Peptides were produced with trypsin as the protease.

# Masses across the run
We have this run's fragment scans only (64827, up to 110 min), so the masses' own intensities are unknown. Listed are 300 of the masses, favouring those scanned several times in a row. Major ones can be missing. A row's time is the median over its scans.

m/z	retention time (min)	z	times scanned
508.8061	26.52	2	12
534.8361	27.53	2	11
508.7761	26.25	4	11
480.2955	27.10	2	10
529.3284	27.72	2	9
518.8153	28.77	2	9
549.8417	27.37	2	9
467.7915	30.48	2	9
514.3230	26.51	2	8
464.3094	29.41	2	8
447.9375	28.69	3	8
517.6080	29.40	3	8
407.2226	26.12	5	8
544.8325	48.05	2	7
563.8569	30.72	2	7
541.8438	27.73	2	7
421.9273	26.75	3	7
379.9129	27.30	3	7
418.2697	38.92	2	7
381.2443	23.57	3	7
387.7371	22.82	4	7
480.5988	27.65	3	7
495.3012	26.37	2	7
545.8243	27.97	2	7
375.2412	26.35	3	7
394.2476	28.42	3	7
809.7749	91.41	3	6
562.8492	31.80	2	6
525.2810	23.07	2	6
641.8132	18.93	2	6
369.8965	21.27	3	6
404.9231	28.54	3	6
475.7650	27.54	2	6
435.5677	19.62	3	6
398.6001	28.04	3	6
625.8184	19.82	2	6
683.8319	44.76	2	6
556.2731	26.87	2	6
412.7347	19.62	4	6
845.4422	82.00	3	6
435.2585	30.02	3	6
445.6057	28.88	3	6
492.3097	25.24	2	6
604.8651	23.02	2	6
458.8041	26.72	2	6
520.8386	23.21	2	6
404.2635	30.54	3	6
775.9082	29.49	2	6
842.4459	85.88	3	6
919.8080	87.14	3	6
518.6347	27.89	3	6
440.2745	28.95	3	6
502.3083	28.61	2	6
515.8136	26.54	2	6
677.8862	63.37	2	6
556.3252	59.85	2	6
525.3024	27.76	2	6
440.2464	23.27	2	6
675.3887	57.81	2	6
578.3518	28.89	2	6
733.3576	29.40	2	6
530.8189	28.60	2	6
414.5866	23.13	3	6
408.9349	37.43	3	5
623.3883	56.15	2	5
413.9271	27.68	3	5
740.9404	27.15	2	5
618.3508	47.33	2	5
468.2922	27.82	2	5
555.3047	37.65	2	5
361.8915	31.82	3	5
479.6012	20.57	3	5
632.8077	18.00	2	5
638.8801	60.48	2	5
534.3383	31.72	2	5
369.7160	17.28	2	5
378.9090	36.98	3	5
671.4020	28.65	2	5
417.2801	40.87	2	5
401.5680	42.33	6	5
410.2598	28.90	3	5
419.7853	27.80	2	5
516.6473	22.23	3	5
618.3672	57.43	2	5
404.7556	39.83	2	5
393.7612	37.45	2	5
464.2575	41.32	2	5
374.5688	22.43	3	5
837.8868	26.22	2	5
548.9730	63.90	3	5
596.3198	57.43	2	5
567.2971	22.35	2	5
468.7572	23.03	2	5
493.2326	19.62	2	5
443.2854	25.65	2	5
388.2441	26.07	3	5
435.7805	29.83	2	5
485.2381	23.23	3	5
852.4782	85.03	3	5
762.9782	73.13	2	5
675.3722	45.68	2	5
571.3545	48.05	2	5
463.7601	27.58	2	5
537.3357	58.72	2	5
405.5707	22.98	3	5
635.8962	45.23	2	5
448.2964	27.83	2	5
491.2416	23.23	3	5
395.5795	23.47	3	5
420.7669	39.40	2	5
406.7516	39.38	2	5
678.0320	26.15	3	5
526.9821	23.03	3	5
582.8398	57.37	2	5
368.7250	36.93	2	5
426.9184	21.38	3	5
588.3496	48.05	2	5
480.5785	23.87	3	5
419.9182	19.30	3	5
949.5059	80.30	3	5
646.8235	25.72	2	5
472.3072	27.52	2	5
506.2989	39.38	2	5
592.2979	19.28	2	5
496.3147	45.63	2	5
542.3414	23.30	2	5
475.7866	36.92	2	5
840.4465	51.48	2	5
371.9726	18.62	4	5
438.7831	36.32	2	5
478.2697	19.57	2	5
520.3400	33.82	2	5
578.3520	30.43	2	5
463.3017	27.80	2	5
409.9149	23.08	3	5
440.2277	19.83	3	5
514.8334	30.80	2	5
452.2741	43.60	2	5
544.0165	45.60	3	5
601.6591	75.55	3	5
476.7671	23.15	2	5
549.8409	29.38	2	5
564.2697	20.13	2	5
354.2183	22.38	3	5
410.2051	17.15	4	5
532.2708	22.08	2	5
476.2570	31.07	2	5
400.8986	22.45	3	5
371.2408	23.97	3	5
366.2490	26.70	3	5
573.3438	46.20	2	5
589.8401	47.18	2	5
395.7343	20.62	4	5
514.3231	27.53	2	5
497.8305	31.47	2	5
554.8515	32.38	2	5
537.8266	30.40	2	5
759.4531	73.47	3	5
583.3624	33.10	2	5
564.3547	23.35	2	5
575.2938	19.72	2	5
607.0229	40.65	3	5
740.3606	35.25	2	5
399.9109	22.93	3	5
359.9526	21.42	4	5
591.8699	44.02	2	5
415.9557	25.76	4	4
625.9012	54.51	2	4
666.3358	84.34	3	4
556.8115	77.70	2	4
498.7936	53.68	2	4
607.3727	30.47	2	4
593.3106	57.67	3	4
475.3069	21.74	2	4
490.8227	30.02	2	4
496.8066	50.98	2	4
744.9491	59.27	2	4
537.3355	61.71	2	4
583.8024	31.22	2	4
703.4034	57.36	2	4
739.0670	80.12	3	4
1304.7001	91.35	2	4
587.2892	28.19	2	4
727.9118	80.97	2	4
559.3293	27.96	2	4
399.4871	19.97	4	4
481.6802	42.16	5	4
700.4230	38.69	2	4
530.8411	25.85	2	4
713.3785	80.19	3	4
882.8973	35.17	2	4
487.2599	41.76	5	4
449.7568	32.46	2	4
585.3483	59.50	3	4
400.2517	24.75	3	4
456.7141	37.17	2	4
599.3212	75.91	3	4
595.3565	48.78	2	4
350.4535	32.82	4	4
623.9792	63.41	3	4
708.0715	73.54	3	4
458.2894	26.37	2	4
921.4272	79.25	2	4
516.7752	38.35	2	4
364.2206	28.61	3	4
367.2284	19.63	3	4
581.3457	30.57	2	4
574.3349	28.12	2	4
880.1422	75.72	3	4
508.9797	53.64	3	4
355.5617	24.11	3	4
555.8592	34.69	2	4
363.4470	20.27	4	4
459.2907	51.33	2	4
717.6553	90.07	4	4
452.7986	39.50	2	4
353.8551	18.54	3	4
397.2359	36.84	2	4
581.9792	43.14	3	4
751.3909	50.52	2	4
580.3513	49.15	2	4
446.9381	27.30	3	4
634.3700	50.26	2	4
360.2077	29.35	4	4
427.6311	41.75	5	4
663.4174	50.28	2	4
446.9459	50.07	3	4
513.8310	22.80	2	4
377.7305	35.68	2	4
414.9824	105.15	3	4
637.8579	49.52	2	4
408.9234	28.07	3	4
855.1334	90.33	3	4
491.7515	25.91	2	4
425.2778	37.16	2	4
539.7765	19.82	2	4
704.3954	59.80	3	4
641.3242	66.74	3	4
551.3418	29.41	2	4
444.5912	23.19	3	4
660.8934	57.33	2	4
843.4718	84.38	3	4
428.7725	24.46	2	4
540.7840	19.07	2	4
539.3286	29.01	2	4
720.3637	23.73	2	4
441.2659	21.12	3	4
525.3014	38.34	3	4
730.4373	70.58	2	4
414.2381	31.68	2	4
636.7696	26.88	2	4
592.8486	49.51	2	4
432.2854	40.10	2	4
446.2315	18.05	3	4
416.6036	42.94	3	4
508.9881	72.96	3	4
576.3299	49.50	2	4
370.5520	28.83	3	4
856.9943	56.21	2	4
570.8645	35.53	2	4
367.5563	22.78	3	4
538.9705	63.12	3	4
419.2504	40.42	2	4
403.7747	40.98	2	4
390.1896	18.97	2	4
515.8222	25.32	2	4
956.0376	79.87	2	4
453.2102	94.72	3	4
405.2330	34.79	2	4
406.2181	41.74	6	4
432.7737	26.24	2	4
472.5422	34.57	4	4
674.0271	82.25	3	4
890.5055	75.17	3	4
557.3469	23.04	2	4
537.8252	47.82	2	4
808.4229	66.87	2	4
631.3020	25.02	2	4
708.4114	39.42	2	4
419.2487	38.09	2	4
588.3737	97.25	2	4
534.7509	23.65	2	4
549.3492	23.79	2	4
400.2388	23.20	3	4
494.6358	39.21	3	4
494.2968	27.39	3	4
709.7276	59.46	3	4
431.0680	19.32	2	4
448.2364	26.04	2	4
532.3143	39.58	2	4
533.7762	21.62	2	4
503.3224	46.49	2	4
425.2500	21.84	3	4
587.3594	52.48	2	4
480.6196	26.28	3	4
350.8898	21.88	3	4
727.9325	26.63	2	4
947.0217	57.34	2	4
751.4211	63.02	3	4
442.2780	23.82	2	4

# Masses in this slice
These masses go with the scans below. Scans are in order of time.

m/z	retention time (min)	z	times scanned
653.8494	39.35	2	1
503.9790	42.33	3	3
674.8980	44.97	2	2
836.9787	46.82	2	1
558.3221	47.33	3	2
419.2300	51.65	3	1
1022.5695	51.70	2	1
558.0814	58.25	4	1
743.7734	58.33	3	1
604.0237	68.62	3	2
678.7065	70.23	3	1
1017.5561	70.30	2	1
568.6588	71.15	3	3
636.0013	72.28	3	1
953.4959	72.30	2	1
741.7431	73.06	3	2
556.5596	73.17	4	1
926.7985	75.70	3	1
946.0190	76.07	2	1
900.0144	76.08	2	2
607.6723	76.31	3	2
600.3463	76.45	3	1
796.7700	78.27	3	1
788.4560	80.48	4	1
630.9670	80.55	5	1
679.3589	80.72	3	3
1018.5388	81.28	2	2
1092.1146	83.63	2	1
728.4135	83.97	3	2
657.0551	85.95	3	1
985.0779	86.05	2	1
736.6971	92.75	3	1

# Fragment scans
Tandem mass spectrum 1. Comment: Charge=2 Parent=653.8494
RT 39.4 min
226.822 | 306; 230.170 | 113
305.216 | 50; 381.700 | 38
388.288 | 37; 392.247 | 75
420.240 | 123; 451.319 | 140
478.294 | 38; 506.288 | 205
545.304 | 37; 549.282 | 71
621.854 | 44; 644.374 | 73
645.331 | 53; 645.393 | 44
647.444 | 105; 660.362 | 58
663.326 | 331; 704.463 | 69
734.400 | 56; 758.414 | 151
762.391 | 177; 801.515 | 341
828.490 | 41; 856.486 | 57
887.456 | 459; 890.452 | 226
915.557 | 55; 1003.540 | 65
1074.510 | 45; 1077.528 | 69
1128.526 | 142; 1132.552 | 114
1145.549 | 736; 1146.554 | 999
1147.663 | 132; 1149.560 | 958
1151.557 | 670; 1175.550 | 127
Explained peaks: 545.304 y4; 644.374 y5 +V; 758.414 y6 +N; 887.456 y7 +E; 420.240 b1 +[TMTpro]-D; 549.282 b2 +E; 663.326 b3 +N; 762.391 b4 +V; 890.452 b5 +Q; 1003.540 b6 +L; 392.247 a1; 734.400 a4; 645.331 precursor-NH3++; 305.216 tag ion
Plausible peptides:
#1 [TMTpro]-DENVQLER	99%
Apparently also in the isolation window: [TMTpro]-SNPGPVK[TMTpro] [z=2] - 451.319 y1; 506.288 b2; 647.444 y3; 660.362 b4; 704.463 y4; 801.515 y5; 856.486 b6; 915.557 y6

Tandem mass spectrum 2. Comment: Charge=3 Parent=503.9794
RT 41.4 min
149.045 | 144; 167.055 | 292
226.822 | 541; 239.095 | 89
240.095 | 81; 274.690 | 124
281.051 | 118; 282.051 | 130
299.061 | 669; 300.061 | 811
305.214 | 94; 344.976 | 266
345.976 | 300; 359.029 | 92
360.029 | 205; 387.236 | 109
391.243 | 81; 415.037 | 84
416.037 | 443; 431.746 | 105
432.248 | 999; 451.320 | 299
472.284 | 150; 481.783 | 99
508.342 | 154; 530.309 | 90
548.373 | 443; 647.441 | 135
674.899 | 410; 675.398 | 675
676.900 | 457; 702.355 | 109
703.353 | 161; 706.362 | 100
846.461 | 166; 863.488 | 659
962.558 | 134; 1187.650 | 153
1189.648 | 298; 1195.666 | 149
Explained peaks: 451.320 y1 +K[TMTpro]; 548.373 y2 +P; 274.690 y2++; 647.441 y3 +V; 863.488 b5; 432.248 b5++; 962.558 b6 +V; 481.783 b6++; 530.309 b7++ +P; 846.461 b5-NH3; 305.214 tag ion
Plausible peptides:
#1 [TMTpro]-LSDSRVPK[TMTpro]	90%

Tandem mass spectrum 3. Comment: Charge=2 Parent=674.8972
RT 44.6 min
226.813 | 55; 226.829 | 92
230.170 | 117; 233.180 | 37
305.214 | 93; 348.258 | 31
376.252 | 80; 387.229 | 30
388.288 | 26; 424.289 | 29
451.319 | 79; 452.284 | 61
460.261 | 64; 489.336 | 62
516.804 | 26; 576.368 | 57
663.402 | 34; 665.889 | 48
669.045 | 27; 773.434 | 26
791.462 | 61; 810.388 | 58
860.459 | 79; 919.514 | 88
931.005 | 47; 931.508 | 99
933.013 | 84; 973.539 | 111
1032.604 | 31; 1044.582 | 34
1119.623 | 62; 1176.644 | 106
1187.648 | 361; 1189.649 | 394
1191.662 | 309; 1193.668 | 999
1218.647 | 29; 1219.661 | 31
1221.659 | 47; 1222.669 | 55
Explained peaks: 773.434 y7; 860.459 y8 +S; 973.539 y9 +L; 376.252 b1 +[TMTpro]-A; 489.336 b2 +L; 576.368 b3 +S; 663.402 b4 +S; 791.462 b5 +Q; 919.514 b6 +Q; 1032.604 b7 +L; 348.258 a1; 665.889 precursor-H2O++; 305.214 tag ion
Plausible peptides:
#1 [TMTpro]-ALSSQQLAAR	99%

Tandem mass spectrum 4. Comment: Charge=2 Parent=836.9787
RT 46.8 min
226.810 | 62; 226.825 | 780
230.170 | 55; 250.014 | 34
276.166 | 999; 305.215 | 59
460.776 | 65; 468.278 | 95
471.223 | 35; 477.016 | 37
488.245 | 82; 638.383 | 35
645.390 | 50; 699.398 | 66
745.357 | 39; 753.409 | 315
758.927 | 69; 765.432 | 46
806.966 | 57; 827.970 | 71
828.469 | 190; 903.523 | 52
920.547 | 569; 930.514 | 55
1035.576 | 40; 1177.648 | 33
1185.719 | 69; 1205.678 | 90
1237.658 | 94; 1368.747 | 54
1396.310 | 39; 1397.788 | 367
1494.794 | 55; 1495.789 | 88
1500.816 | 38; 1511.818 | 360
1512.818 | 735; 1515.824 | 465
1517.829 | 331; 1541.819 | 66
Explained peaks: 276.166 y2 +TR; 488.245 y4 +PD; 920.547 y5 +K[TMTpro]; 460.776 y5++; 1035.576 y6 +D; 1205.678 y8 +GI; 468.278 b1 +[TMTpro]-Y; 638.383 b3 +GI; 753.409 b4 +D; 1185.719 b5 +K[TMTpro]; 1397.788 b7 +PD; 699.398 b7++; 471.223 y4-NH3; 903.523 y5-NH3; 827.970 precursor-H2O++; 828.469 precursor-NH3++; 645.390 int. DK[TMTpro]P; 305.215 tag ion
Plausible peptides:
#1 [TMTpro]-YGIDK[TMTpro]PDTR	99%

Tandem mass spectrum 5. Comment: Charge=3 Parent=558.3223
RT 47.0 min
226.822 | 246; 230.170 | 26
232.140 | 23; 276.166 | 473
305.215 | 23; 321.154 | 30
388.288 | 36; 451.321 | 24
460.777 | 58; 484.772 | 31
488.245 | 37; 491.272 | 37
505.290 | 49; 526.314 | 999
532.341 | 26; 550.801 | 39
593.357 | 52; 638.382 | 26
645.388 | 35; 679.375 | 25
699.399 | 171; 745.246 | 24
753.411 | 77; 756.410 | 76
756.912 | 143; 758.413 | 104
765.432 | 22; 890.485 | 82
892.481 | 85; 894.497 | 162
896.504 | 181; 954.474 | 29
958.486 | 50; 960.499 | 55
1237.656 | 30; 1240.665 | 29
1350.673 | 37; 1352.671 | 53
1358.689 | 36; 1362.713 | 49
Same neutral mass as scan 4, in a different charge state and at about the same time. Recurring here: scan 4's b3, b4, b7++, y2, y4 and y5++.
Explained peaks: 276.166 y2 +TR; 488.245 y4 +PD; 460.777 y5++ +K[TMTpro]; 638.382 b3 +[TMTpro]-YGI; 753.411 b4 +D; 593.357 b5++ +K[TMTpro]; 699.399 b7++ +PD; 645.388 int. DK[TMTpro]P; 305.215 tag ion
Plausible peptides:
#1 [TMTpro]-YGIDK[TMTpro]PDTR	98%

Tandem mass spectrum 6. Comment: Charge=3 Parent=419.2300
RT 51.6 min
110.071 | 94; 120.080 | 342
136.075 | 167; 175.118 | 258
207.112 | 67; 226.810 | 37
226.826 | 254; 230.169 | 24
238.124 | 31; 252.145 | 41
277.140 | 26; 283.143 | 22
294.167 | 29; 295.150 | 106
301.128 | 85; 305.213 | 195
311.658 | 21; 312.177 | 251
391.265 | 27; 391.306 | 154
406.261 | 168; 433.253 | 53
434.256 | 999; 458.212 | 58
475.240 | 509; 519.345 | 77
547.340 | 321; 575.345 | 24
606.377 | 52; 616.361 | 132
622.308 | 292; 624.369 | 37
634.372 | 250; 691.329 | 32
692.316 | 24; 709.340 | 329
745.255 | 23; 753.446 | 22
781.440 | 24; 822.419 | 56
Explained peaks: 175.118 y1 +R; 312.177 y2 +H; 475.240 y3 +Y; 238.124 y3++; 622.308 y4 +F; 311.658 y4++; 709.340 y5 +S; 822.419 y6 +L; 434.256 b1 +[TMTpro]-E; 547.340 b2 +L; 634.372 b3 +S; 781.440 b4 +F; 294.167 y2-H2O; 295.150 y2-NH3; 458.212 y3-NH3; 691.329 y5-H2O; 692.316 y5-NH3; 616.361 b3-H2O; 406.261 a1; 519.345 a2; 606.377 a3; 753.446 a4; 301.128 int. YH; 110.071 imm(H); 120.080 imm(F); 136.075 imm(Y); 305.213 tag ion
Plausible peptides:
#1 [TMTpro]-ELSFYHR	99%

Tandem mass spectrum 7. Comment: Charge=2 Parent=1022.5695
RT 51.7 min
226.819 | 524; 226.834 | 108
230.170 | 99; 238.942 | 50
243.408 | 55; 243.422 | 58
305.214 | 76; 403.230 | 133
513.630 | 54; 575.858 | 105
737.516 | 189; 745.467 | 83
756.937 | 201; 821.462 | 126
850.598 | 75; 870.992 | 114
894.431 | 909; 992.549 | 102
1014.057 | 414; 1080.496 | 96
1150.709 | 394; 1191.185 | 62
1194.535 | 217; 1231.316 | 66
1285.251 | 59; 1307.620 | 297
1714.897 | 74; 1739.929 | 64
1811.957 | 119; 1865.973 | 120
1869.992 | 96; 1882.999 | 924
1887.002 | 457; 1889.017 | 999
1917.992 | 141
Explained peaks: 403.230 y3 +VER; 894.431 y7; 1080.496 y9 +AD; 1194.535 y10 +N; 1307.620 y11 +L; 737.516 b1 +[TMTpro]-K[TMTpro]; 850.598 b2 +L; 1150.709 b5 +NAD; 756.937 b8++ +YAQ; 821.462 b9++ +E; 870.992 b10++ +V; 1014.057 precursor-NH3++; 305.214 tag ion
Plausible peptides:
#1 [TMTpro]-K[TMTpro]LNADYAQEVER	99%

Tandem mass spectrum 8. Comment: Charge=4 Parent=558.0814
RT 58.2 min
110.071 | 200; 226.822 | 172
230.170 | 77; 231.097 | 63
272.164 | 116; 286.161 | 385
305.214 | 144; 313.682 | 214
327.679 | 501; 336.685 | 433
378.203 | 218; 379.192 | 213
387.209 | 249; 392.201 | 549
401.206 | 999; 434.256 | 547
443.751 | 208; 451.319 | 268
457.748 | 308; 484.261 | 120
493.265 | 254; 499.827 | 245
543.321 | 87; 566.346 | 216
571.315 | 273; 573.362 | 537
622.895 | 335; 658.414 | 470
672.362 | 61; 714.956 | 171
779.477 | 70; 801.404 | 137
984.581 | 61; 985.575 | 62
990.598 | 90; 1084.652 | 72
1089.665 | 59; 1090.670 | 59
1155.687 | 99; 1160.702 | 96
Explained peaks: 451.319 y1 +K[TMTpro]; 566.346 y2 +D; 499.827 y3++ +K[TMTpro]; 573.362 y4++ +F; 622.895 y5++ +V; 658.414 y6++ +A; 714.956 y7++ +I; 779.477 y8++ +E; 434.256 b1 +[TMTpro]-E; 571.315 b2 +H; 286.161 b2++; 672.362 b3 +T; 336.685 b3++; 801.404 b4 +E; 401.206 b4++; 457.748 b5++ +I; 493.265 b6++ +A; 327.679 b3-H2O++; 392.201 b4-H2O++; 484.261 b6-H2O++; 543.321 a2; 231.097 int. TE; 110.071 imm(H); 305.214 tag ion
Plausible peptides:
#1 [TMTpro]-EHTEIAVFK[TMTpro]DK[TMTpro]	99%

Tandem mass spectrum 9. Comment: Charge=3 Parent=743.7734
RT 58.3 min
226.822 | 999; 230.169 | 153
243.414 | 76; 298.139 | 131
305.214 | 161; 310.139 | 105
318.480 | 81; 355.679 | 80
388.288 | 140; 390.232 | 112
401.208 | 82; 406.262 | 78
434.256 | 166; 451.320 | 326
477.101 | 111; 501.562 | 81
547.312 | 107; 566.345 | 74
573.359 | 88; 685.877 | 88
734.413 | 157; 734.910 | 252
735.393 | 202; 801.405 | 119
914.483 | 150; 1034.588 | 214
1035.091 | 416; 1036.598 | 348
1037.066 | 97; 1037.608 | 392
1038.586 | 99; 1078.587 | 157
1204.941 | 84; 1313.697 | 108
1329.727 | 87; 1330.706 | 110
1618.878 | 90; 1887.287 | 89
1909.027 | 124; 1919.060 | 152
The same neutral mass as scan 8, at another charge and at about the same time. Shared peaks include scan 8's b1, b4, b4++, y1, y2 and y4++.
Explained peaks: 451.320 y1 +K[TMTpro]; 566.345 y2 +D; 573.359 y4++ +FK[TMTpro]; 434.256 b1 +[TMTpro]-E; 801.405 b4 +HTE; 401.208 b4++; 914.483 b5 +I; 406.262 a1; 305.214 tag ion
Plausible peptides:
#1 [TMTpro]-EHTEIAVFK[TMTpro]DK[TMTpro]	99%

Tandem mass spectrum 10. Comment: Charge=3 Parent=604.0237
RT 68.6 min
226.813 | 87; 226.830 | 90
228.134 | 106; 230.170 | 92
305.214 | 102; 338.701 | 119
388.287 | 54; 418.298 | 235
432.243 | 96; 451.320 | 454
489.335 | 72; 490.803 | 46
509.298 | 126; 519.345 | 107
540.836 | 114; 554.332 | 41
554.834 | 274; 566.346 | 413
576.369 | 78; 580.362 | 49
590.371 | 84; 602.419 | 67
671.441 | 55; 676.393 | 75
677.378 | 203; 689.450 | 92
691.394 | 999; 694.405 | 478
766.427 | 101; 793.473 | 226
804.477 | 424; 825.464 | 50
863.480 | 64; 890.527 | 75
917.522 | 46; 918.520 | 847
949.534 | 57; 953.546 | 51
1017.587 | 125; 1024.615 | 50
Explained peaks: 451.320 y1 +K[TMTpro]; 566.346 y2 +D; 694.405 y3 +Q; 793.473 y4 +V; 418.298 b1 +[TMTpro]-L; 519.345 b2 +T; 576.369 b3 +G; 691.394 b4 +D; 804.477 b5 +L; 918.520 b6 +N; 1017.587 b7 +V; 676.393 y3-H2O; 677.378 y3-NH3; 338.701 y3-H2O++; 890.527 a6; 228.134 int. LN; 305.214 tag ion
Plausible peptides:
#1 [TMTpro]-LTGDLNVVQDK[TMTpro]	99%

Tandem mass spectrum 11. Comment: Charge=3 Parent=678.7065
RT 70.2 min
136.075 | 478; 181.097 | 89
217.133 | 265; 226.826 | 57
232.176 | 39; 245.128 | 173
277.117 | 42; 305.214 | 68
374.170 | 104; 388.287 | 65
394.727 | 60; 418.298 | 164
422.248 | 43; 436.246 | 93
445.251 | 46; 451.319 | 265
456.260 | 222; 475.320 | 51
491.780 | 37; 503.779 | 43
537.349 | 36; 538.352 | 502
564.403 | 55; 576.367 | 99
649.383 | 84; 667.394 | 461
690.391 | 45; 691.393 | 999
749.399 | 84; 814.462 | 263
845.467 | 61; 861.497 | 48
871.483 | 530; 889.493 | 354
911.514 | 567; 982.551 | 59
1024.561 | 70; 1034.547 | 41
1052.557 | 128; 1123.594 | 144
Explained peaks: 451.319 y1 +K[TMTpro]; 538.352 y2 +S; 667.394 y3 +E; 814.462 y4 +F; 911.514 y5 +P; 456.260 y5++; 982.551 y6 +A; 491.780 y6++; 418.298 b1 +[TMTpro]-I; 475.320 b2 +G; 576.367 b3 +T; 691.393 b4 +D; 889.493 b6 +PT; 1052.557 b7 +Y; 1123.594 b8 +A; 649.383 y3-H2O; 871.483 b6-H2O; 1034.547 b7-H2O; 861.497 a6; 1024.561 a7; 217.133 int. PF-CO; 245.128 int. PF; 277.117 int. FE; 374.170 int. PFE; 136.075 imm(Y); 305.214 tag ion
Plausible peptides:
#1 [TMTpro]-IGTDPTYAPFESK[TMTpro]	99%

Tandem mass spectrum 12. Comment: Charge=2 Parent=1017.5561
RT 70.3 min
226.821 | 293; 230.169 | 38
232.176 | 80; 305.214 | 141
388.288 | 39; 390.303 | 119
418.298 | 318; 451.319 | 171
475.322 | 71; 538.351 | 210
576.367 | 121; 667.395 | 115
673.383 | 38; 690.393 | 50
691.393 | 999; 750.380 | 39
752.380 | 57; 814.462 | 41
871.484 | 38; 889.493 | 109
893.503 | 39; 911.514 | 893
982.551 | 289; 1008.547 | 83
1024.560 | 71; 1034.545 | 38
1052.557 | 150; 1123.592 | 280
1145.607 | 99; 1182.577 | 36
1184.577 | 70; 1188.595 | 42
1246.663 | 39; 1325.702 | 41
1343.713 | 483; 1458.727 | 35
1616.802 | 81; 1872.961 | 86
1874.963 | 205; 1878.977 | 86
The same neutral mass as scan 11, in a different charge state and at about the same time. Shared peaks include scan 11's b7, b8, y1, y2, y3, y4, y5 and y6.
Explained peaks: 451.319 y1 +K[TMTpro]; 538.351 y2 +S; 667.395 y3 +E; 814.462 y4 +F; 911.514 y5 +P; 982.551 y6 +A; 1145.607 y7 +Y; 1246.663 y8 +T; 1343.713 y9 +P; 1616.802 y12 +GTD; 418.298 b1 +[TMTpro]-I; 475.322 b2 +G; 576.367 b3 +T; 691.393 b4 +D; 889.493 b6 +PT; 1052.557 b7 +Y; 1123.592 b8 +A; 893.503 y5-H2O; 1325.702 y9-H2O; 673.383 b4-H2O; 871.484 b6-H2O; 1034.545 b7-H2O; 390.303 a1; 1024.560 a7; 1008.547 precursor-H2O++; 305.214 tag ion
Plausible peptides:
#1 [TMTpro]-IGTDPTYAPFESK[TMTpro]	99%

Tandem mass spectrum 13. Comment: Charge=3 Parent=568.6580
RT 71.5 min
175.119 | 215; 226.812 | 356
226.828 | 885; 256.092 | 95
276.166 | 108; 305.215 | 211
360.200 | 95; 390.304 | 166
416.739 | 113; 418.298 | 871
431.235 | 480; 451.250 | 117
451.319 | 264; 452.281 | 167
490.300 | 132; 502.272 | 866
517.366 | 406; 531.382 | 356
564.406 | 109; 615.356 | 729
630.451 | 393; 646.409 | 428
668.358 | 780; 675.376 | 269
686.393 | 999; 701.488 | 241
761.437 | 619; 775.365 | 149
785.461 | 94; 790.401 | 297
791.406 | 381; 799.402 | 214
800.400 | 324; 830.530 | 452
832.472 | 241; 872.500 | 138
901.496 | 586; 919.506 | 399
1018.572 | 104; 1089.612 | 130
Explained peaks: 175.119 y1 +R; 360.200 y3 +AN; 431.235 y4 +A; 502.272 y5 +A; 615.356 y6 +I; 686.393 y7 +A; 785.461 y8 +V; 872.500 y9 +S; 418.298 b1 +[TMTpro]-I; 531.382 b2 +I; 646.409 b3 +D; 761.437 b4 +N[Deamidated]; 832.472 b5 +A; 919.506 b6 +S; 1018.572 b7 +V; 1089.612 b8 +A; 901.496 b6-H2O; 390.304 a1; 305.215 tag ion
Plausible peptides:
#1 [TMTpro]-IIDN[Deamidated]ASVAIAAANR	99%

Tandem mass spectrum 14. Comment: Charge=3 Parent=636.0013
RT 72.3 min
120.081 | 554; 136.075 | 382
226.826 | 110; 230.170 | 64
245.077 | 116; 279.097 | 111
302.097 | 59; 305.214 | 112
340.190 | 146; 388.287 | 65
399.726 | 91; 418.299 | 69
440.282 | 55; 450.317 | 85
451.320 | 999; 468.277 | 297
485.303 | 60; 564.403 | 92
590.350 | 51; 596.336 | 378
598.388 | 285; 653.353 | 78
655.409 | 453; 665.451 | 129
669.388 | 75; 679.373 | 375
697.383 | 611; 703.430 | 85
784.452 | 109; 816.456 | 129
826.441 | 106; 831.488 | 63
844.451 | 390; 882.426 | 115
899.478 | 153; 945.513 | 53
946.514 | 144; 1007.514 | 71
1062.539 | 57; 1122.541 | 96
Explained peaks: 451.320 y1 +K[TMTpro]; 598.388 y2 +F; 655.409 y3 +G; 784.452 y4 +E; 899.478 y5 +D; 1062.539 y6 +Y; 468.277 b1 +[TMTpro]-Y; 596.336 b2 +Q; 697.383 b3 +T; 844.451 b4 +F; 1007.514 b5 +Y; 1122.541 b6 +D; 679.373 b3-H2O; 826.441 b4-H2O; 440.282 a1; 669.388 a3; 816.456 a4; 245.077 int. DE; 279.097 int. YD; 302.097 int. DEG; 120.081 imm(F); 136.075 imm(Y); 305.214 tag ion
Plausible peptides:
#1 [TMTpro]-YQTFYDEGFK[TMTpro]	99%

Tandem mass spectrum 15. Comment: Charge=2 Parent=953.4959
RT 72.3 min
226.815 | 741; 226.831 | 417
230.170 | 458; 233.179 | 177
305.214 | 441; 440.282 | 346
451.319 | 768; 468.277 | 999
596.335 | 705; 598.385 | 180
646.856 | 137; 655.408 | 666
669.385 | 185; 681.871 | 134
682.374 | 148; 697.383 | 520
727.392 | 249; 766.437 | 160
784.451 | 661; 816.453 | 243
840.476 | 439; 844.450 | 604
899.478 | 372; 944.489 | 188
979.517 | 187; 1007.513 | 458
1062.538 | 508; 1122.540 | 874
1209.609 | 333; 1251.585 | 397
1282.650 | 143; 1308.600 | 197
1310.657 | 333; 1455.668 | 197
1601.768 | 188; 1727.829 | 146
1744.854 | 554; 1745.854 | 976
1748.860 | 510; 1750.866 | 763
Same neutral mass as scan 14, at another charge and at about the same time. Shared peaks include that scan's b5, b6, y1, y2, y3, y4, y5 and y6.
Explained peaks: 451.319 y1 +K[TMTpro]; 598.385 y2 +F; 655.408 y3 +G; 784.451 y4 +E; 899.478 y5 +D; 1062.538 y6 +Y; 1209.609 y7 +F; 1310.657 y8 +T; 468.277 b1 +[TMTpro]-Y; 596.335 b2 +Q; 697.383 b3 +T; 844.450 b4 +F; 1007.513 b5 +Y; 1122.540 b6 +D; 1251.585 b7 +E; 1308.600 b8 +G; 1455.668 b9 +F; 766.437 y4-H2O; 440.282 a1; 669.385 a3; 816.453 a4; 979.517 a5; 944.489 precursor-H2O++; 305.214 tag ion
Plausible peptides:
#1 [TMTpro]-YQTFYDEGFK[TMTpro]	99%

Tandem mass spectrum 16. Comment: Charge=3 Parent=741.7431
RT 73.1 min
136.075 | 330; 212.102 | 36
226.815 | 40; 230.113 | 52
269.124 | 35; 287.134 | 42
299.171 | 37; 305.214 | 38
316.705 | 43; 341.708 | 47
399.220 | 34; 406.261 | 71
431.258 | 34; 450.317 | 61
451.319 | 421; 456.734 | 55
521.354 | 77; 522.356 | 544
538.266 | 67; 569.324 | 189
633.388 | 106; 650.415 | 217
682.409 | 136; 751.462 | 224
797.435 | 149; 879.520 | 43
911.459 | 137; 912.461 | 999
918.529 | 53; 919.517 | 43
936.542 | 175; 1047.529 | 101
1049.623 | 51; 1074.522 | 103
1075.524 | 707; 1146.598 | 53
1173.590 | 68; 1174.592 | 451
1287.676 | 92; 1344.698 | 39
Explained peaks: 451.319 y1 +K[TMTpro]; 522.356 y2 +A; 650.415 y3 +Q; 751.462 y4 +T; 879.520 y5 +Q; 936.542 y6 +G; 1049.623 y7 +I; 406.261 b1 +[TMTpro]-T; 569.324 b2 +Y; 682.409 b3 +L; 797.435 b4 +D; 912.461 b5 +D; 1075.524 b6 +Y; 1174.592 b7 +V; 1287.676 b8 +I; 1344.698 b9 +G; 633.388 y3-NH3; 431.258 y5-H2O++; 918.529 y6-H2O; 919.517 y6-NH3; 1047.529 a6; 1146.598 a7; 212.102 int. QT-H2O; 230.113 int. QT; 269.124 int. GQT-H2O; 287.134 int. GQT; 299.171 int. IGQ; 136.075 imm(Y); 305.214 tag ion
Plausible peptides:
#1 [TMTpro]-TYLDDYVIGQTQAK[TMTpro]	99%

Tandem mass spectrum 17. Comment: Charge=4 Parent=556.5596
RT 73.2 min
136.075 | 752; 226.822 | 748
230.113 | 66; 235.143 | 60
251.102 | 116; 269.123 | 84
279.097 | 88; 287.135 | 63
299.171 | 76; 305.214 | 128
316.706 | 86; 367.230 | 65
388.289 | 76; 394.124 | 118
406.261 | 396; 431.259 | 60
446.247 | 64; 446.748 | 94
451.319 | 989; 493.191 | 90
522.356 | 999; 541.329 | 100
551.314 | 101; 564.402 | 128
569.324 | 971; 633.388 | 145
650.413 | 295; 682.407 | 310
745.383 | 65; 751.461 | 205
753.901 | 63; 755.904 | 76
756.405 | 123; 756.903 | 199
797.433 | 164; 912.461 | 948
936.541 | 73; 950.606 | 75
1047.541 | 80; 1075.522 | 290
The same neutral mass as scan 16, in a different charge state and at about the same time. The peaks in common include that scan's b4, b5, b6, y1, y2, y3, y4 and y6.
Explained peaks: 451.319 y1 +K[TMTpro]; 522.356 y2 +A; 650.413 y3 +Q; 751.461 y4 +T; 936.541 y6 +GQ; 406.261 b1 +[TMTpro]-T; 569.324 b2 +Y; 682.407 b3 +L; 797.433 b4 +D; 912.461 b5 +D; 1075.522 b6 +Y; 633.388 y3-NH3; 367.230 y4-H2O++; 431.259 y5-H2O++; 551.314 b2-H2O; 541.329 a2; 230.113 int. QT; 251.102 int. DY-CO; 269.123 int. GQT-H2O; 279.097 int. DY; 287.135 int. GQT; 299.171 int. IGQ; 394.124 int. DDY; 493.191 int. DDYV; 136.075 imm(Y); 305.214 tag ion
Plausible peptides:
#1 [TMTpro]-TYLDDYVIGQTQAK[TMTpro]	99%

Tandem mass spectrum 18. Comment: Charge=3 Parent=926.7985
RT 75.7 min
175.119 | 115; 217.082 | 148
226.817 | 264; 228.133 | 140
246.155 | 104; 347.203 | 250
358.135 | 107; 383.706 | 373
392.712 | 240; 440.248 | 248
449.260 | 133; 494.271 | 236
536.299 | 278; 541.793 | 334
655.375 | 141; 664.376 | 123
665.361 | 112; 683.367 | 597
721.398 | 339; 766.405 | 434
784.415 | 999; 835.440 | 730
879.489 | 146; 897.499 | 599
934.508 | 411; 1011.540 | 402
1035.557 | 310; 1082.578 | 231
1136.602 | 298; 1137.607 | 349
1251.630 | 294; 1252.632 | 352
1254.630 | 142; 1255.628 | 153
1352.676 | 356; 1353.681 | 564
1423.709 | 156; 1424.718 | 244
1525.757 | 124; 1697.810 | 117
Explained peaks: 175.119 y1 +R; 246.155 y2 +A; 347.203 y3 +T; 494.271 y4 +F; 664.376 y6 +GL; 721.398 y7 +G; 835.440 y8 +N; 934.508 y9 +V; 1035.557 y10 +T; 1136.602 y11 +T; 1251.630 y12 +D; 1352.676 y13 +T; 1423.709 y14 +A; 536.299 b3 +[TMTpro]-GSS; 683.367 b4 +F; 784.415 b5 +T; 897.499 b6 +L; 1011.540 b7 +N; 1082.578 b8 +A; 1254.630 b10 +GD; 665.361 b4-H2O; 766.405 b5-H2O; 879.489 b6-H2O; 655.375 a4; 217.082 int. DT; 228.133 int. LN; 358.135 int. NAGD; 1137.607 y11 M+1; 1252.632 y12 M+1; 1255.628 b10 M+1; 1353.681 y13 M+1; 1424.718 y14 M+1
Plausible peptides:
#1 [TMTpro]-GSSFTLNAGDTATDTTVNGGLFTAR	99%

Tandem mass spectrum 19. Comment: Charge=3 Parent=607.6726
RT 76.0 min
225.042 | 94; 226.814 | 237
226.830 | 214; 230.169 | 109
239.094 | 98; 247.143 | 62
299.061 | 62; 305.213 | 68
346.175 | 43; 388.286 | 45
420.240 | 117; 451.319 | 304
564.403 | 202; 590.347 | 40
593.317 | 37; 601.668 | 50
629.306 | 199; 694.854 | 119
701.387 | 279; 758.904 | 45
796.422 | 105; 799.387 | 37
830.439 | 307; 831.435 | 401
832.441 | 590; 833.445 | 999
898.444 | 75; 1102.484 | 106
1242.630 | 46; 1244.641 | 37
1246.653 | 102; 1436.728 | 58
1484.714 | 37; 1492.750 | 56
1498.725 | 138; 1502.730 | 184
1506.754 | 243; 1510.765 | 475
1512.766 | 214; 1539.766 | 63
Explained peaks: 451.319 y1 +K[TMTpro]; 564.403 y2 +I; 701.387 y10++; 420.240 b1 +[TMTpro]-D; 590.347 b3 +GI; 601.668 precursor-H2O+++; 305.213 tag ion
Plausible peptides:
#1 [TMTpro]-DGISALQMDIK[TMTpro], carrying a sodium ion in place of a proton (+21.982 Da) at an undetermined site	90%

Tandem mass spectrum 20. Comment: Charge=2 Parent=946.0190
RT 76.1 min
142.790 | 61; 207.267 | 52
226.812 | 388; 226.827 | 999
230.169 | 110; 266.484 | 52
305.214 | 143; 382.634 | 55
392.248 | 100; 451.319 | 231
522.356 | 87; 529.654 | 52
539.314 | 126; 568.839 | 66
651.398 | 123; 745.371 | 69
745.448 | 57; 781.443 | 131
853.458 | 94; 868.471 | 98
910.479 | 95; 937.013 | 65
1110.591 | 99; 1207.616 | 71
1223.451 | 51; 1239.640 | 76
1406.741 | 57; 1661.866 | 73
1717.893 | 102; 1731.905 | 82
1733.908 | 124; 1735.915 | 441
Explained peaks: 451.319 y1 +K[TMTpro]; 522.356 y2 +A; 651.398 y3 +Q[Deamidated]; 853.458 y5 +SD; 910.479 y6 +G; 1110.591 y8 +SL; 1239.640 y9 +E; 392.248 b1 +[TMTpro]-S; 539.314 b2 +F; 781.443 b4 +LE; 868.471 b5 +S; 937.013 precursor-H2O++; 305.214 tag ion
Plausible peptides:
#1 [TMTpro]-SFLESLGSDQ[Deamidated]AK[TMTpro]	99%

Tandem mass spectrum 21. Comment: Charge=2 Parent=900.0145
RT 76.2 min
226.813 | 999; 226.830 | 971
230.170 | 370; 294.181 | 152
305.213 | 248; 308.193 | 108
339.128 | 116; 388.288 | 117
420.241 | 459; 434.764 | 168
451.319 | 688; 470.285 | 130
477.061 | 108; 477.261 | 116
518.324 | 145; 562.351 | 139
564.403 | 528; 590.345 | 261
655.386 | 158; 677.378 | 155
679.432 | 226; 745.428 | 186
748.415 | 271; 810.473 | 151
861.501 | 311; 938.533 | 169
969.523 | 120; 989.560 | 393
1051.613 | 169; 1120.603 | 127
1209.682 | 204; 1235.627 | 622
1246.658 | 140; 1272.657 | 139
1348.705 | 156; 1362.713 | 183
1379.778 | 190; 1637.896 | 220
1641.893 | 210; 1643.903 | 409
Against scan 19, this peptide measures about 21.98 Da lighter. The peaks in common include scan 19's b1, b3, y1 and y2.
Explained peaks: 451.319 y1 +K[TMTpro]; 564.403 y2 +I; 679.432 y3 +D; 810.473 y4 +M; 938.533 y5 +Q; 1051.613 y6 +L; 1209.682 y8 +SA; 1379.778 y10 +GI; 420.241 b1 +[TMTpro]-D; 477.261 b2 +G; 590.345 b3 +I; 677.378 b4 +S; 748.415 b5 +A; 861.501 b6 +L; 989.560 b7 +Q; 1120.603 b8 +M; 1235.627 b9 +D; 1348.705 b10 +I; 562.351 a3; 305.213 tag ion
Plausible peptides:
#1 [TMTpro]-DGISALQMDIK[TMTpro]	99%

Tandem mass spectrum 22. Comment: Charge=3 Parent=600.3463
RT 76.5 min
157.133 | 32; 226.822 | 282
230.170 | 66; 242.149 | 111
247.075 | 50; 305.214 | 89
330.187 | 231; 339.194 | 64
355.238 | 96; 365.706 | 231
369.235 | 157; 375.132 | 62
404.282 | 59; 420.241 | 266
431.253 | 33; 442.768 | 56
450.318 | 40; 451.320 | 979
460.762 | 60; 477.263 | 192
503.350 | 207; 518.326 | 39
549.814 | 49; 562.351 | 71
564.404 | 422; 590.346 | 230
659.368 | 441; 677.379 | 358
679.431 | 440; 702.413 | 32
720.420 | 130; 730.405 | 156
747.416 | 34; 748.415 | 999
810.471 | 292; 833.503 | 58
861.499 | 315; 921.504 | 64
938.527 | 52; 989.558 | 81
Same neutral mass as scan 21, at another charge and at about the same time. Recurring here: scan 21's b5, b6, b7, y1, y2, y3, y4 and y5.
Explained peaks: 451.320 y1 +K[TMTpro]; 564.404 y2 +I; 679.431 y3 +D; 810.471 y4 +M; 938.527 y5 +Q; 420.241 b1 +[TMTpro]-D; 477.263 b2 +G; 590.346 b3 +I; 677.379 b4 +S; 748.415 b5 +A; 861.499 b6 +L; 989.558 b7 +Q; 921.504 y5-NH3; 460.762 y5-H2O++; 659.368 b4-H2O; 730.405 b5-H2O; 562.351 a3; 720.420 a5; 833.503 a6; 242.149 int. LQ; 247.075 int. MD; 375.132 int. QMD; 305.214 tag ion
Plausible peptides:
#1 [TMTpro]-DGISALQMDIK[TMTpro]	99%

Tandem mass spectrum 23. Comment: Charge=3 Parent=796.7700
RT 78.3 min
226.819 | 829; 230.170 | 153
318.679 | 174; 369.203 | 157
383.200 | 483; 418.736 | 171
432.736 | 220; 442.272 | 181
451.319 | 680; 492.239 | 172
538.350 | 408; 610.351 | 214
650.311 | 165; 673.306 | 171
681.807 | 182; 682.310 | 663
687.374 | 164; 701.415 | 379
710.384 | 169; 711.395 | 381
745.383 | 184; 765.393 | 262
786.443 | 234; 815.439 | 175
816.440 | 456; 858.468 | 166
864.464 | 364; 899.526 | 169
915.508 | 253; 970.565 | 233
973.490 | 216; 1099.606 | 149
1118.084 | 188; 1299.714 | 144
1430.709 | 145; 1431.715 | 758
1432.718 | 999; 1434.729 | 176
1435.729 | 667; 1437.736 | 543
Explained peaks: 687.374 y7; 786.443 y8 +V; 899.526 y9 +L; 970.565 y10 +A; 1099.606 y11 +E; 1299.714 y13 +SL; 442.272 b1 +[TMTpro]-H; 318.679 b3++ +HG; 765.393 b4 +E; 383.200 b4++; 864.464 b5 +V; 432.736 b5++; 745.383 b11++
Plausible peptides:
#1 [TMTpro]-HHGEVPQSLEALVELGGVGR	99%
Apparently also in the isolation window: [TMTpro]-FSATFDDQM[Oxidation]LVDYSK[TMTpro] [z=3] - 451.319 y1; 538.350 y2; 610.351 b3; 701.415 y3; 711.395 b4; 816.440 y4; 858.468 b5; 915.508 y5; 973.490 b6

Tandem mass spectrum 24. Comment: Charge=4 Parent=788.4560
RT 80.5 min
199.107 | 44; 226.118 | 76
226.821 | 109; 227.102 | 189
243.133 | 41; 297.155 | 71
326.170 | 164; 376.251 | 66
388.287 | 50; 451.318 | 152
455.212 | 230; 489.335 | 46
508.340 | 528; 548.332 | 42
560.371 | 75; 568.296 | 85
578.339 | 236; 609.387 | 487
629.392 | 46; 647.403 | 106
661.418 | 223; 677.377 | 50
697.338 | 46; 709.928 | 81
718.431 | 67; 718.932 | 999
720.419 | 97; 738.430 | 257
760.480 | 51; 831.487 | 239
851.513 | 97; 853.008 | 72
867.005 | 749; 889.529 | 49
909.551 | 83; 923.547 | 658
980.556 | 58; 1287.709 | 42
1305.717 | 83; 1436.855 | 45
Explained peaks: 451.318 y1 +K[TMTpro]; 508.340 y2 +G; 609.387 y3 +T; 738.430 y4 +E; 851.513 y5 +L; 980.556 y6 +E; 1305.717 y9 +PEV; 376.251 b1 +[TMTpro]-A; 489.335 b2 +L; 560.371 b3 +A; 647.403 b4 +S; 760.480 b5 +L; 889.529 b6 +E; 661.418 b7++ +K[TMTpro]; 1436.855 b8 +D; 718.932 b8++; 831.487 b10++ +PQ; 867.005 b11++ +A; 923.547 b12++ +I; 720.419 y4-H2O; 1287.709 y9-H2O; 629.392 b4-H2O; 709.928 b8-H2O++; 199.107 int. PE-CO; 226.118 int. PQ; 227.102 int. PE; 243.133 int. LE; 297.155 int. PQA; 326.170 int. PEV; 455.212 int. PEVE; 548.332 int. K[TMTpro]D; 568.296 int. PEVEL; 677.377 int. EK[TMTpro]D; 697.338 int. PEVELE
Plausible peptides:
#1 [TMTpro]-ALASLEK[TMTpro]DPQAIPEVELETGK[TMTpro]	99%

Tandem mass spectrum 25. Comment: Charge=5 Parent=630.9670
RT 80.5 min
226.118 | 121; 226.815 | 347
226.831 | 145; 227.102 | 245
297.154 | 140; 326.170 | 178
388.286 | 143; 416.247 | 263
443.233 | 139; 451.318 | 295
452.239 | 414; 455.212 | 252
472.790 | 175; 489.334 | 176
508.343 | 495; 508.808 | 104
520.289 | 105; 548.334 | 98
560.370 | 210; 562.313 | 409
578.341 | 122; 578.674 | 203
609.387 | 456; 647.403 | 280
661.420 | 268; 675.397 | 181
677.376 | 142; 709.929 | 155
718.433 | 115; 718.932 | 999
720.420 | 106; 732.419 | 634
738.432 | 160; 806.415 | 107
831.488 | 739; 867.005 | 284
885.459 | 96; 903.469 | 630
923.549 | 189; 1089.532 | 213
Same neutral mass as scan 24, in a different charge state and at about the same time. Shared peaks include scan 24's b8++, b10++, b11++, b12++, y1, y2, y3 and y4.
Explained peaks: 451.318 y1 +K[TMTpro]; 508.343 y2 +G; 609.387 y3 +T; 738.432 y4 +E; 489.334 b2 +[TMTpro]-AL; 560.370 b3 +A; 647.403 b4 +S; 661.420 b7++ +LEK[TMTpro]; 718.932 b8++ +D; 831.488 b10++ +PQ; 867.005 b11++ +A; 923.549 b12++ +I; 720.420 y4-H2O; 709.929 b8-H2O++; 226.118 int. PQ; 227.102 int. PE; 297.154 int. PQA; 326.170 int. PEV; 455.212 int. PEVE; 548.334 int. K[TMTpro]D; 677.376 int. EK[TMTpro]D
Plausible peptides:
#1 [TMTpro]-ALASLEK[TMTpro]DPQAIPEVELETGK[TMTpro]	99%

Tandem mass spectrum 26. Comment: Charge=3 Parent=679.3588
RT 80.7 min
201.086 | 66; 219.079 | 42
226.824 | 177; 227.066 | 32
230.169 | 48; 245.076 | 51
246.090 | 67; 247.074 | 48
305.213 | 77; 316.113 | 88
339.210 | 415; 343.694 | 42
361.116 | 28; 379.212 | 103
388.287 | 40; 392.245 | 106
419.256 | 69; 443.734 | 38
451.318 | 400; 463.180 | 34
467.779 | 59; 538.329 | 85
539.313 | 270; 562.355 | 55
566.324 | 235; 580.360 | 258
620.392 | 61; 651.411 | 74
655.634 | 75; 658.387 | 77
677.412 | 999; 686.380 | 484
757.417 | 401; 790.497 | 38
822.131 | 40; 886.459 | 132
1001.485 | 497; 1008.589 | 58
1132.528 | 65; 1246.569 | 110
Explained peaks: 451.318 y1 +K[TMTpro]; 580.360 y2 +E; 677.412 y3 +P; 339.210 y3++; 790.497 y4 +L; 392.245 b1 +[TMTpro]-S; 539.313 b2 +F; 686.380 b3 +F; 757.417 b4 +A; 886.459 b5 +E; 1001.485 b6 +D; 1132.528 b7 +M; 1246.569 b8 +N; 562.355 y2-H2O; 658.387 a3; 201.086 int. AE; 219.079 int. DM-CO; 227.066 int. ED-H2O; 245.076 int. ED; 246.090 int. MN; 247.074 int. DM; 316.113 int. AED; 361.116 int. DMN; 463.180 int. FAED; 305.213 tag ion
Plausible peptides:
#1 [TMTpro]-SFFAEDMNLPEK[TMTpro]	99%

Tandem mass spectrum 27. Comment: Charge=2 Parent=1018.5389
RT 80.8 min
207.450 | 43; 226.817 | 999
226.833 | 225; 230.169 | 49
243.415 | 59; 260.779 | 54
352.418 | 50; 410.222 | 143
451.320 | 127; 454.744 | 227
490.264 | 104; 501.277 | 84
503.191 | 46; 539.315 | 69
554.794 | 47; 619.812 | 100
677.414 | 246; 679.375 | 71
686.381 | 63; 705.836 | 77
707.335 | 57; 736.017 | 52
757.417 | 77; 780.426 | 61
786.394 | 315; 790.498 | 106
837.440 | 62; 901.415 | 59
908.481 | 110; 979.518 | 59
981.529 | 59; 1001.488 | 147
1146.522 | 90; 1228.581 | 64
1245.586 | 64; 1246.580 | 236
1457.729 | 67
Same neutral mass as scan 26, at another charge and at about the same time. Shared peaks include that scan's b2, b3, b4, b6, b8, y1, y3 and y4.
Explained peaks: 451.320 y1 +K[TMTpro]; 677.414 y3 +PE; 790.498 y4 +L; 539.315 b2 +[TMTpro]-SF; 686.381 b3 +F; 757.417 b4 +A; 1001.488 b6 +ED; 1246.580 b8 +MN
Plausible peptides:
#1 [TMTpro]-SFFAEDMNLPEK[TMTpro]	99%

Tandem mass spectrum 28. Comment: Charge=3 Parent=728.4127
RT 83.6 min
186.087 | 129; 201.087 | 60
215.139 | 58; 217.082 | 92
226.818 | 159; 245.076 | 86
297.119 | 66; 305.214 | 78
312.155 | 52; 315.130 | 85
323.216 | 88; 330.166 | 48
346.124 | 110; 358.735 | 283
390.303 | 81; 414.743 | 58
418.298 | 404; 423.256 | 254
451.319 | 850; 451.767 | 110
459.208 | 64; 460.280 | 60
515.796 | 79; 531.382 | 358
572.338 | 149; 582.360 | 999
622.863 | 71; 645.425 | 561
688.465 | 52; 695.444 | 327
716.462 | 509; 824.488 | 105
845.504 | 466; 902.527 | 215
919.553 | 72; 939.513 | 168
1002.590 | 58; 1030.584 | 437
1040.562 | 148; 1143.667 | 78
Explained peaks: 451.319 y1 +K[TMTpro]; 582.360 y2 +M; 695.444 y3 +L; 824.488 y4 +E; 939.513 y5 +D; 1040.562 y6 +T; 418.298 b1 +[TMTpro]-I; 531.382 b2 +I; 645.425 b3 +N; 716.462 b4 +A; 845.504 b5 +E; 902.527 b6 +G; 1030.584 b7 +Q; 1143.667 b8 +L; 390.303 a1; 688.465 a4; 1002.590 a7; 186.087 int. NA; 201.087 int. AE; 215.139 int. LT; 217.082 int. TD; 245.076 int. DE; 297.119 int. NAE-H2O; 312.155 int. LTD-H2O; 315.130 int. NAE; 330.166 int. LTD; 346.124 int. TDE; 459.208 int. LTDE; 305.214 tag ion
Plausible peptides:
#1 [TMTpro]-IINAEGQLTDELMK[TMTpro]	99%

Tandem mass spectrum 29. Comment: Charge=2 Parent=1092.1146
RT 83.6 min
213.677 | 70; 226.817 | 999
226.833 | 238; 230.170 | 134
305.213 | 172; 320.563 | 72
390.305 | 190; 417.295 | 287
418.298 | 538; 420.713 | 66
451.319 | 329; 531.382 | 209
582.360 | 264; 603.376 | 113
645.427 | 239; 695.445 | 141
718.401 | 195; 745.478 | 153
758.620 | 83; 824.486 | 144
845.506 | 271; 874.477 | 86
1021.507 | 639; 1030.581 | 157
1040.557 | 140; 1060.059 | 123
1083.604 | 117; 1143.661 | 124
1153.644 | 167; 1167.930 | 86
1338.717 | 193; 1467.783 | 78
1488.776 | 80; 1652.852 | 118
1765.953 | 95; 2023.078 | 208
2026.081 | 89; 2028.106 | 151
Same neutral mass as scan 28, in a different charge state and at about the same time. Shared peaks include that scan's b5, b7, b8, y1, y2, y3, y4 and y6.
Explained peaks: 451.319 y1 +K[TMTpro]; 582.360 y2 +M; 695.445 y3 +L; 824.486 y4 +E; 1040.557 y6 +TD; 1153.644 y7 +L; 1338.717 y9 +GQ; 1467.783 y10 +E; 1652.852 y12 +NA; 1765.953 y13 +I; 418.298 b1 +[TMTpro]-I; 531.382 b2 +I; 645.427 b3 +N; 845.506 b5 +AE; 1030.581 b7 +GQ; 1143.661 b8 +L; 1488.776 b11 +TDE; 874.477 y13-H2O++; 390.305 a1; 1083.604 precursor-NH3++; 305.213 tag ion
Plausible peptides:
#1 [TMTpro]-IINAEGQLTDELMK[TMTpro]	99%

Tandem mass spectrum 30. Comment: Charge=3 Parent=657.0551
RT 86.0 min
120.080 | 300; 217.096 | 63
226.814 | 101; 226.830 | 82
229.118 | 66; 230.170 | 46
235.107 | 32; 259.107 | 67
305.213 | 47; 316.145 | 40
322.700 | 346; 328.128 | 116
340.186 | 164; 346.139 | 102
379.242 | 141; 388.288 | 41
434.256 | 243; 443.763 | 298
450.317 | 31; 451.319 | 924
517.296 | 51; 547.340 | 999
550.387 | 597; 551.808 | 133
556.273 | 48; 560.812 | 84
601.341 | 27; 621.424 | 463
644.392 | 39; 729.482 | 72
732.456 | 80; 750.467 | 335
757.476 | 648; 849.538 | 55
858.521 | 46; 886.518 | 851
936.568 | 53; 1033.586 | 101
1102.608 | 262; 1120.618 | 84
Explained peaks: 451.319 y1 +K[TMTpro]; 550.387 y2 +V; 621.424 y3 +A; 750.467 y4 +E; 849.538 y5 +V; 936.568 y6 +S; 434.256 b1 +[TMTpro]-E; 547.340 b2 +L; 644.392 b3 +P; 757.476 b4 +L; 886.518 b5 +E; 1033.586 b6 +F; 1120.618 b7 +S; 732.456 y4-H2O; 1102.608 b7-H2O; 729.482 a4; 858.521 a5; 217.096 int. FS-H2O; 229.118 int. VE; 235.107 int. FS; 340.186 int. PLE; 120.080 imm(F); 305.213 tag ion
Plausible peptides:
#1 [TMTpro]-ELPLEFSVEAVK[TMTpro]	99%

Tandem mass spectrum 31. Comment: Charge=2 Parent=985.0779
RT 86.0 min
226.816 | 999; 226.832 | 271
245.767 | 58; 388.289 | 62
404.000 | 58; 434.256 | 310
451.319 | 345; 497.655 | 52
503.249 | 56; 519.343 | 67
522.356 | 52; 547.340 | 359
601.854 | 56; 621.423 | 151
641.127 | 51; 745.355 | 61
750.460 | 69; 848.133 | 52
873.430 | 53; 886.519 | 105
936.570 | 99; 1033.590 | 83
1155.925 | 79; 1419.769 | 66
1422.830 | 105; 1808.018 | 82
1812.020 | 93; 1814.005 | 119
Same neutral mass as scan 30, in a different charge state and at about the same time. Recurring here: that scan's b1, b2, b5, b6, y1, y3, y4 and y6.
Explained peaks: 451.319 y1 +K[TMTpro]; 621.423 y3 +AV; 750.460 y4 +E; 936.570 y6 +SV; 1422.830 y10; 434.256 b1 +[TMTpro]-E; 547.340 b2 +L; 886.519 b5 +PLE; 1033.590 b6 +F; 1419.769 b10; 519.343 a2
Plausible peptides:
#1 [TMTpro]-ELPLEFSVEAVK[TMTpro]	99%

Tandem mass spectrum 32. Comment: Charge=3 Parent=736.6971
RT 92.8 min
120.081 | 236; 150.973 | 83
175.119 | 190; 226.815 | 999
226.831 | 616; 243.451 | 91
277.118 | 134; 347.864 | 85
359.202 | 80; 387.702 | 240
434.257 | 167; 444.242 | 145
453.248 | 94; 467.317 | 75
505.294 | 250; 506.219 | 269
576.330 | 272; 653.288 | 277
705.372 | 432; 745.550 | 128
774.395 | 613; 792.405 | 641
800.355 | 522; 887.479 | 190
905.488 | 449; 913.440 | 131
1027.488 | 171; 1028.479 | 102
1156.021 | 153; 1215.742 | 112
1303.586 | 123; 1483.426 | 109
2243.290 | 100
Explained peaks: 175.119 y1 +R; 506.219 y4 +SED; 653.288 y5 +F; 800.355 y6 +F; 913.440 y7 +L; 1027.488 y8 +N; 1303.586 y10 +FE; 434.257 b1 +[TMTpro]-E; 505.294 b2 +A; 576.330 b3 +A; 705.372 b4 +E; 792.405 b5 +S; 905.488 b6 +L; 774.395 b5-H2O; 887.479 b6-H2O; 277.118 int. FE; 120.081 imm(F)
Plausible peptides:
#1 [TMTpro]-EAAESLFENLFFSEDR	99%

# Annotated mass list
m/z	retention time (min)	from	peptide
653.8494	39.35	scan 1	[TMTpro]-DENVQLER
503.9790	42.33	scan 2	[TMTpro]-LSDSRVPK[TMTpro]
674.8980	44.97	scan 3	[TMTpro]-ALSSQQLAAR
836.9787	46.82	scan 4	[TMTpro]-YGIDK[TMTpro]PDTR
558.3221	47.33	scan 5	[TMTpro]-YGIDK[TMTpro]PDTR
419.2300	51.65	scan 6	[TMTpro]-ELSFYHR
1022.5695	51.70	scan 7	[TMTpro]-K[TMTpro]LNADYAQEVER
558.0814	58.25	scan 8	[TMTpro]-EHTEIAVFK[TMTpro]DK[TMTpro]
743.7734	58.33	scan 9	[TMTpro]-EHTEIAVFK[TMTpro]DK[TMTpro]
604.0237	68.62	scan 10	[TMTpro]-LTGDLNVVQDK[TMTpro]
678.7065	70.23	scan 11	[TMTpro]-IGTDPTYAPFESK[TMTpro]
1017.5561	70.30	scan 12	[TMTpro]-IGTDPTYAPFESK[TMTpro]
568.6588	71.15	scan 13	[TMTpro]-IIDN[Deamidated]ASVAIAAANR
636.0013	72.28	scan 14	[TMTpro]-YQTFYDEGFK[TMTpro]
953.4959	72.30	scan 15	[TMTpro]-YQTFYDEGFK[TMTpro]
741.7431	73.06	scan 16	[TMTpro]-TYLDDYVIGQTQAK[TMTpro]
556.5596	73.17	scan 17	[TMTpro]-TYLDDYVIGQTQAK[TMTpro]
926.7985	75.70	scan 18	[TMTpro]-GSSFTLNAGDTATDTTVNGGLFTAR
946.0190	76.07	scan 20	[TMTpro]-SFLESLGSDQ[Deamidated]AK[TMTpro]
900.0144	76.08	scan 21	[TMTpro]-DGISALQMDIK[TMTpro]
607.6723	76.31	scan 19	[TMTpro]-DGISALQMDIK[TMTpro] + a sodium ion in place of a proton (+21.982 Da) (site open)
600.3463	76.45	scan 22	[TMTpro]-DGISALQMDIK[TMTpro]
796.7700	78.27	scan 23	[TMTpro]-HHGEVPQSLEALVELGGVGR
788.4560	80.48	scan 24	[TMTpro]-ALASLEK[TMTpro]DPQAIPEVELETGK[TMTpro]
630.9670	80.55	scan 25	[TMTpro]-ALASLEK[TMTpro]DPQAIPEVELETGK[TMTpro]
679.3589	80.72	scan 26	[TMTpro]-SFFAEDMNLPEK[TMTpro]
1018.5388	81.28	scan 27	[TMTpro]-SFFAEDMNLPEK[TMTpro]
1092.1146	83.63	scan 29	[TMTpro]-IINAEGQLTDELMK[TMTpro]
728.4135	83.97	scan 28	[TMTpro]-IINAEGQLTDELMK[TMTpro]
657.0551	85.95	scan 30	[TMTpro]-ELPLEFSVEAVK[TMTpro]
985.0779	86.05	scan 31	[TMTpro]-ELPLEFSVEAVK[TMTpro]
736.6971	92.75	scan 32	[TMTpro]-EAAESLFENLFFSEDR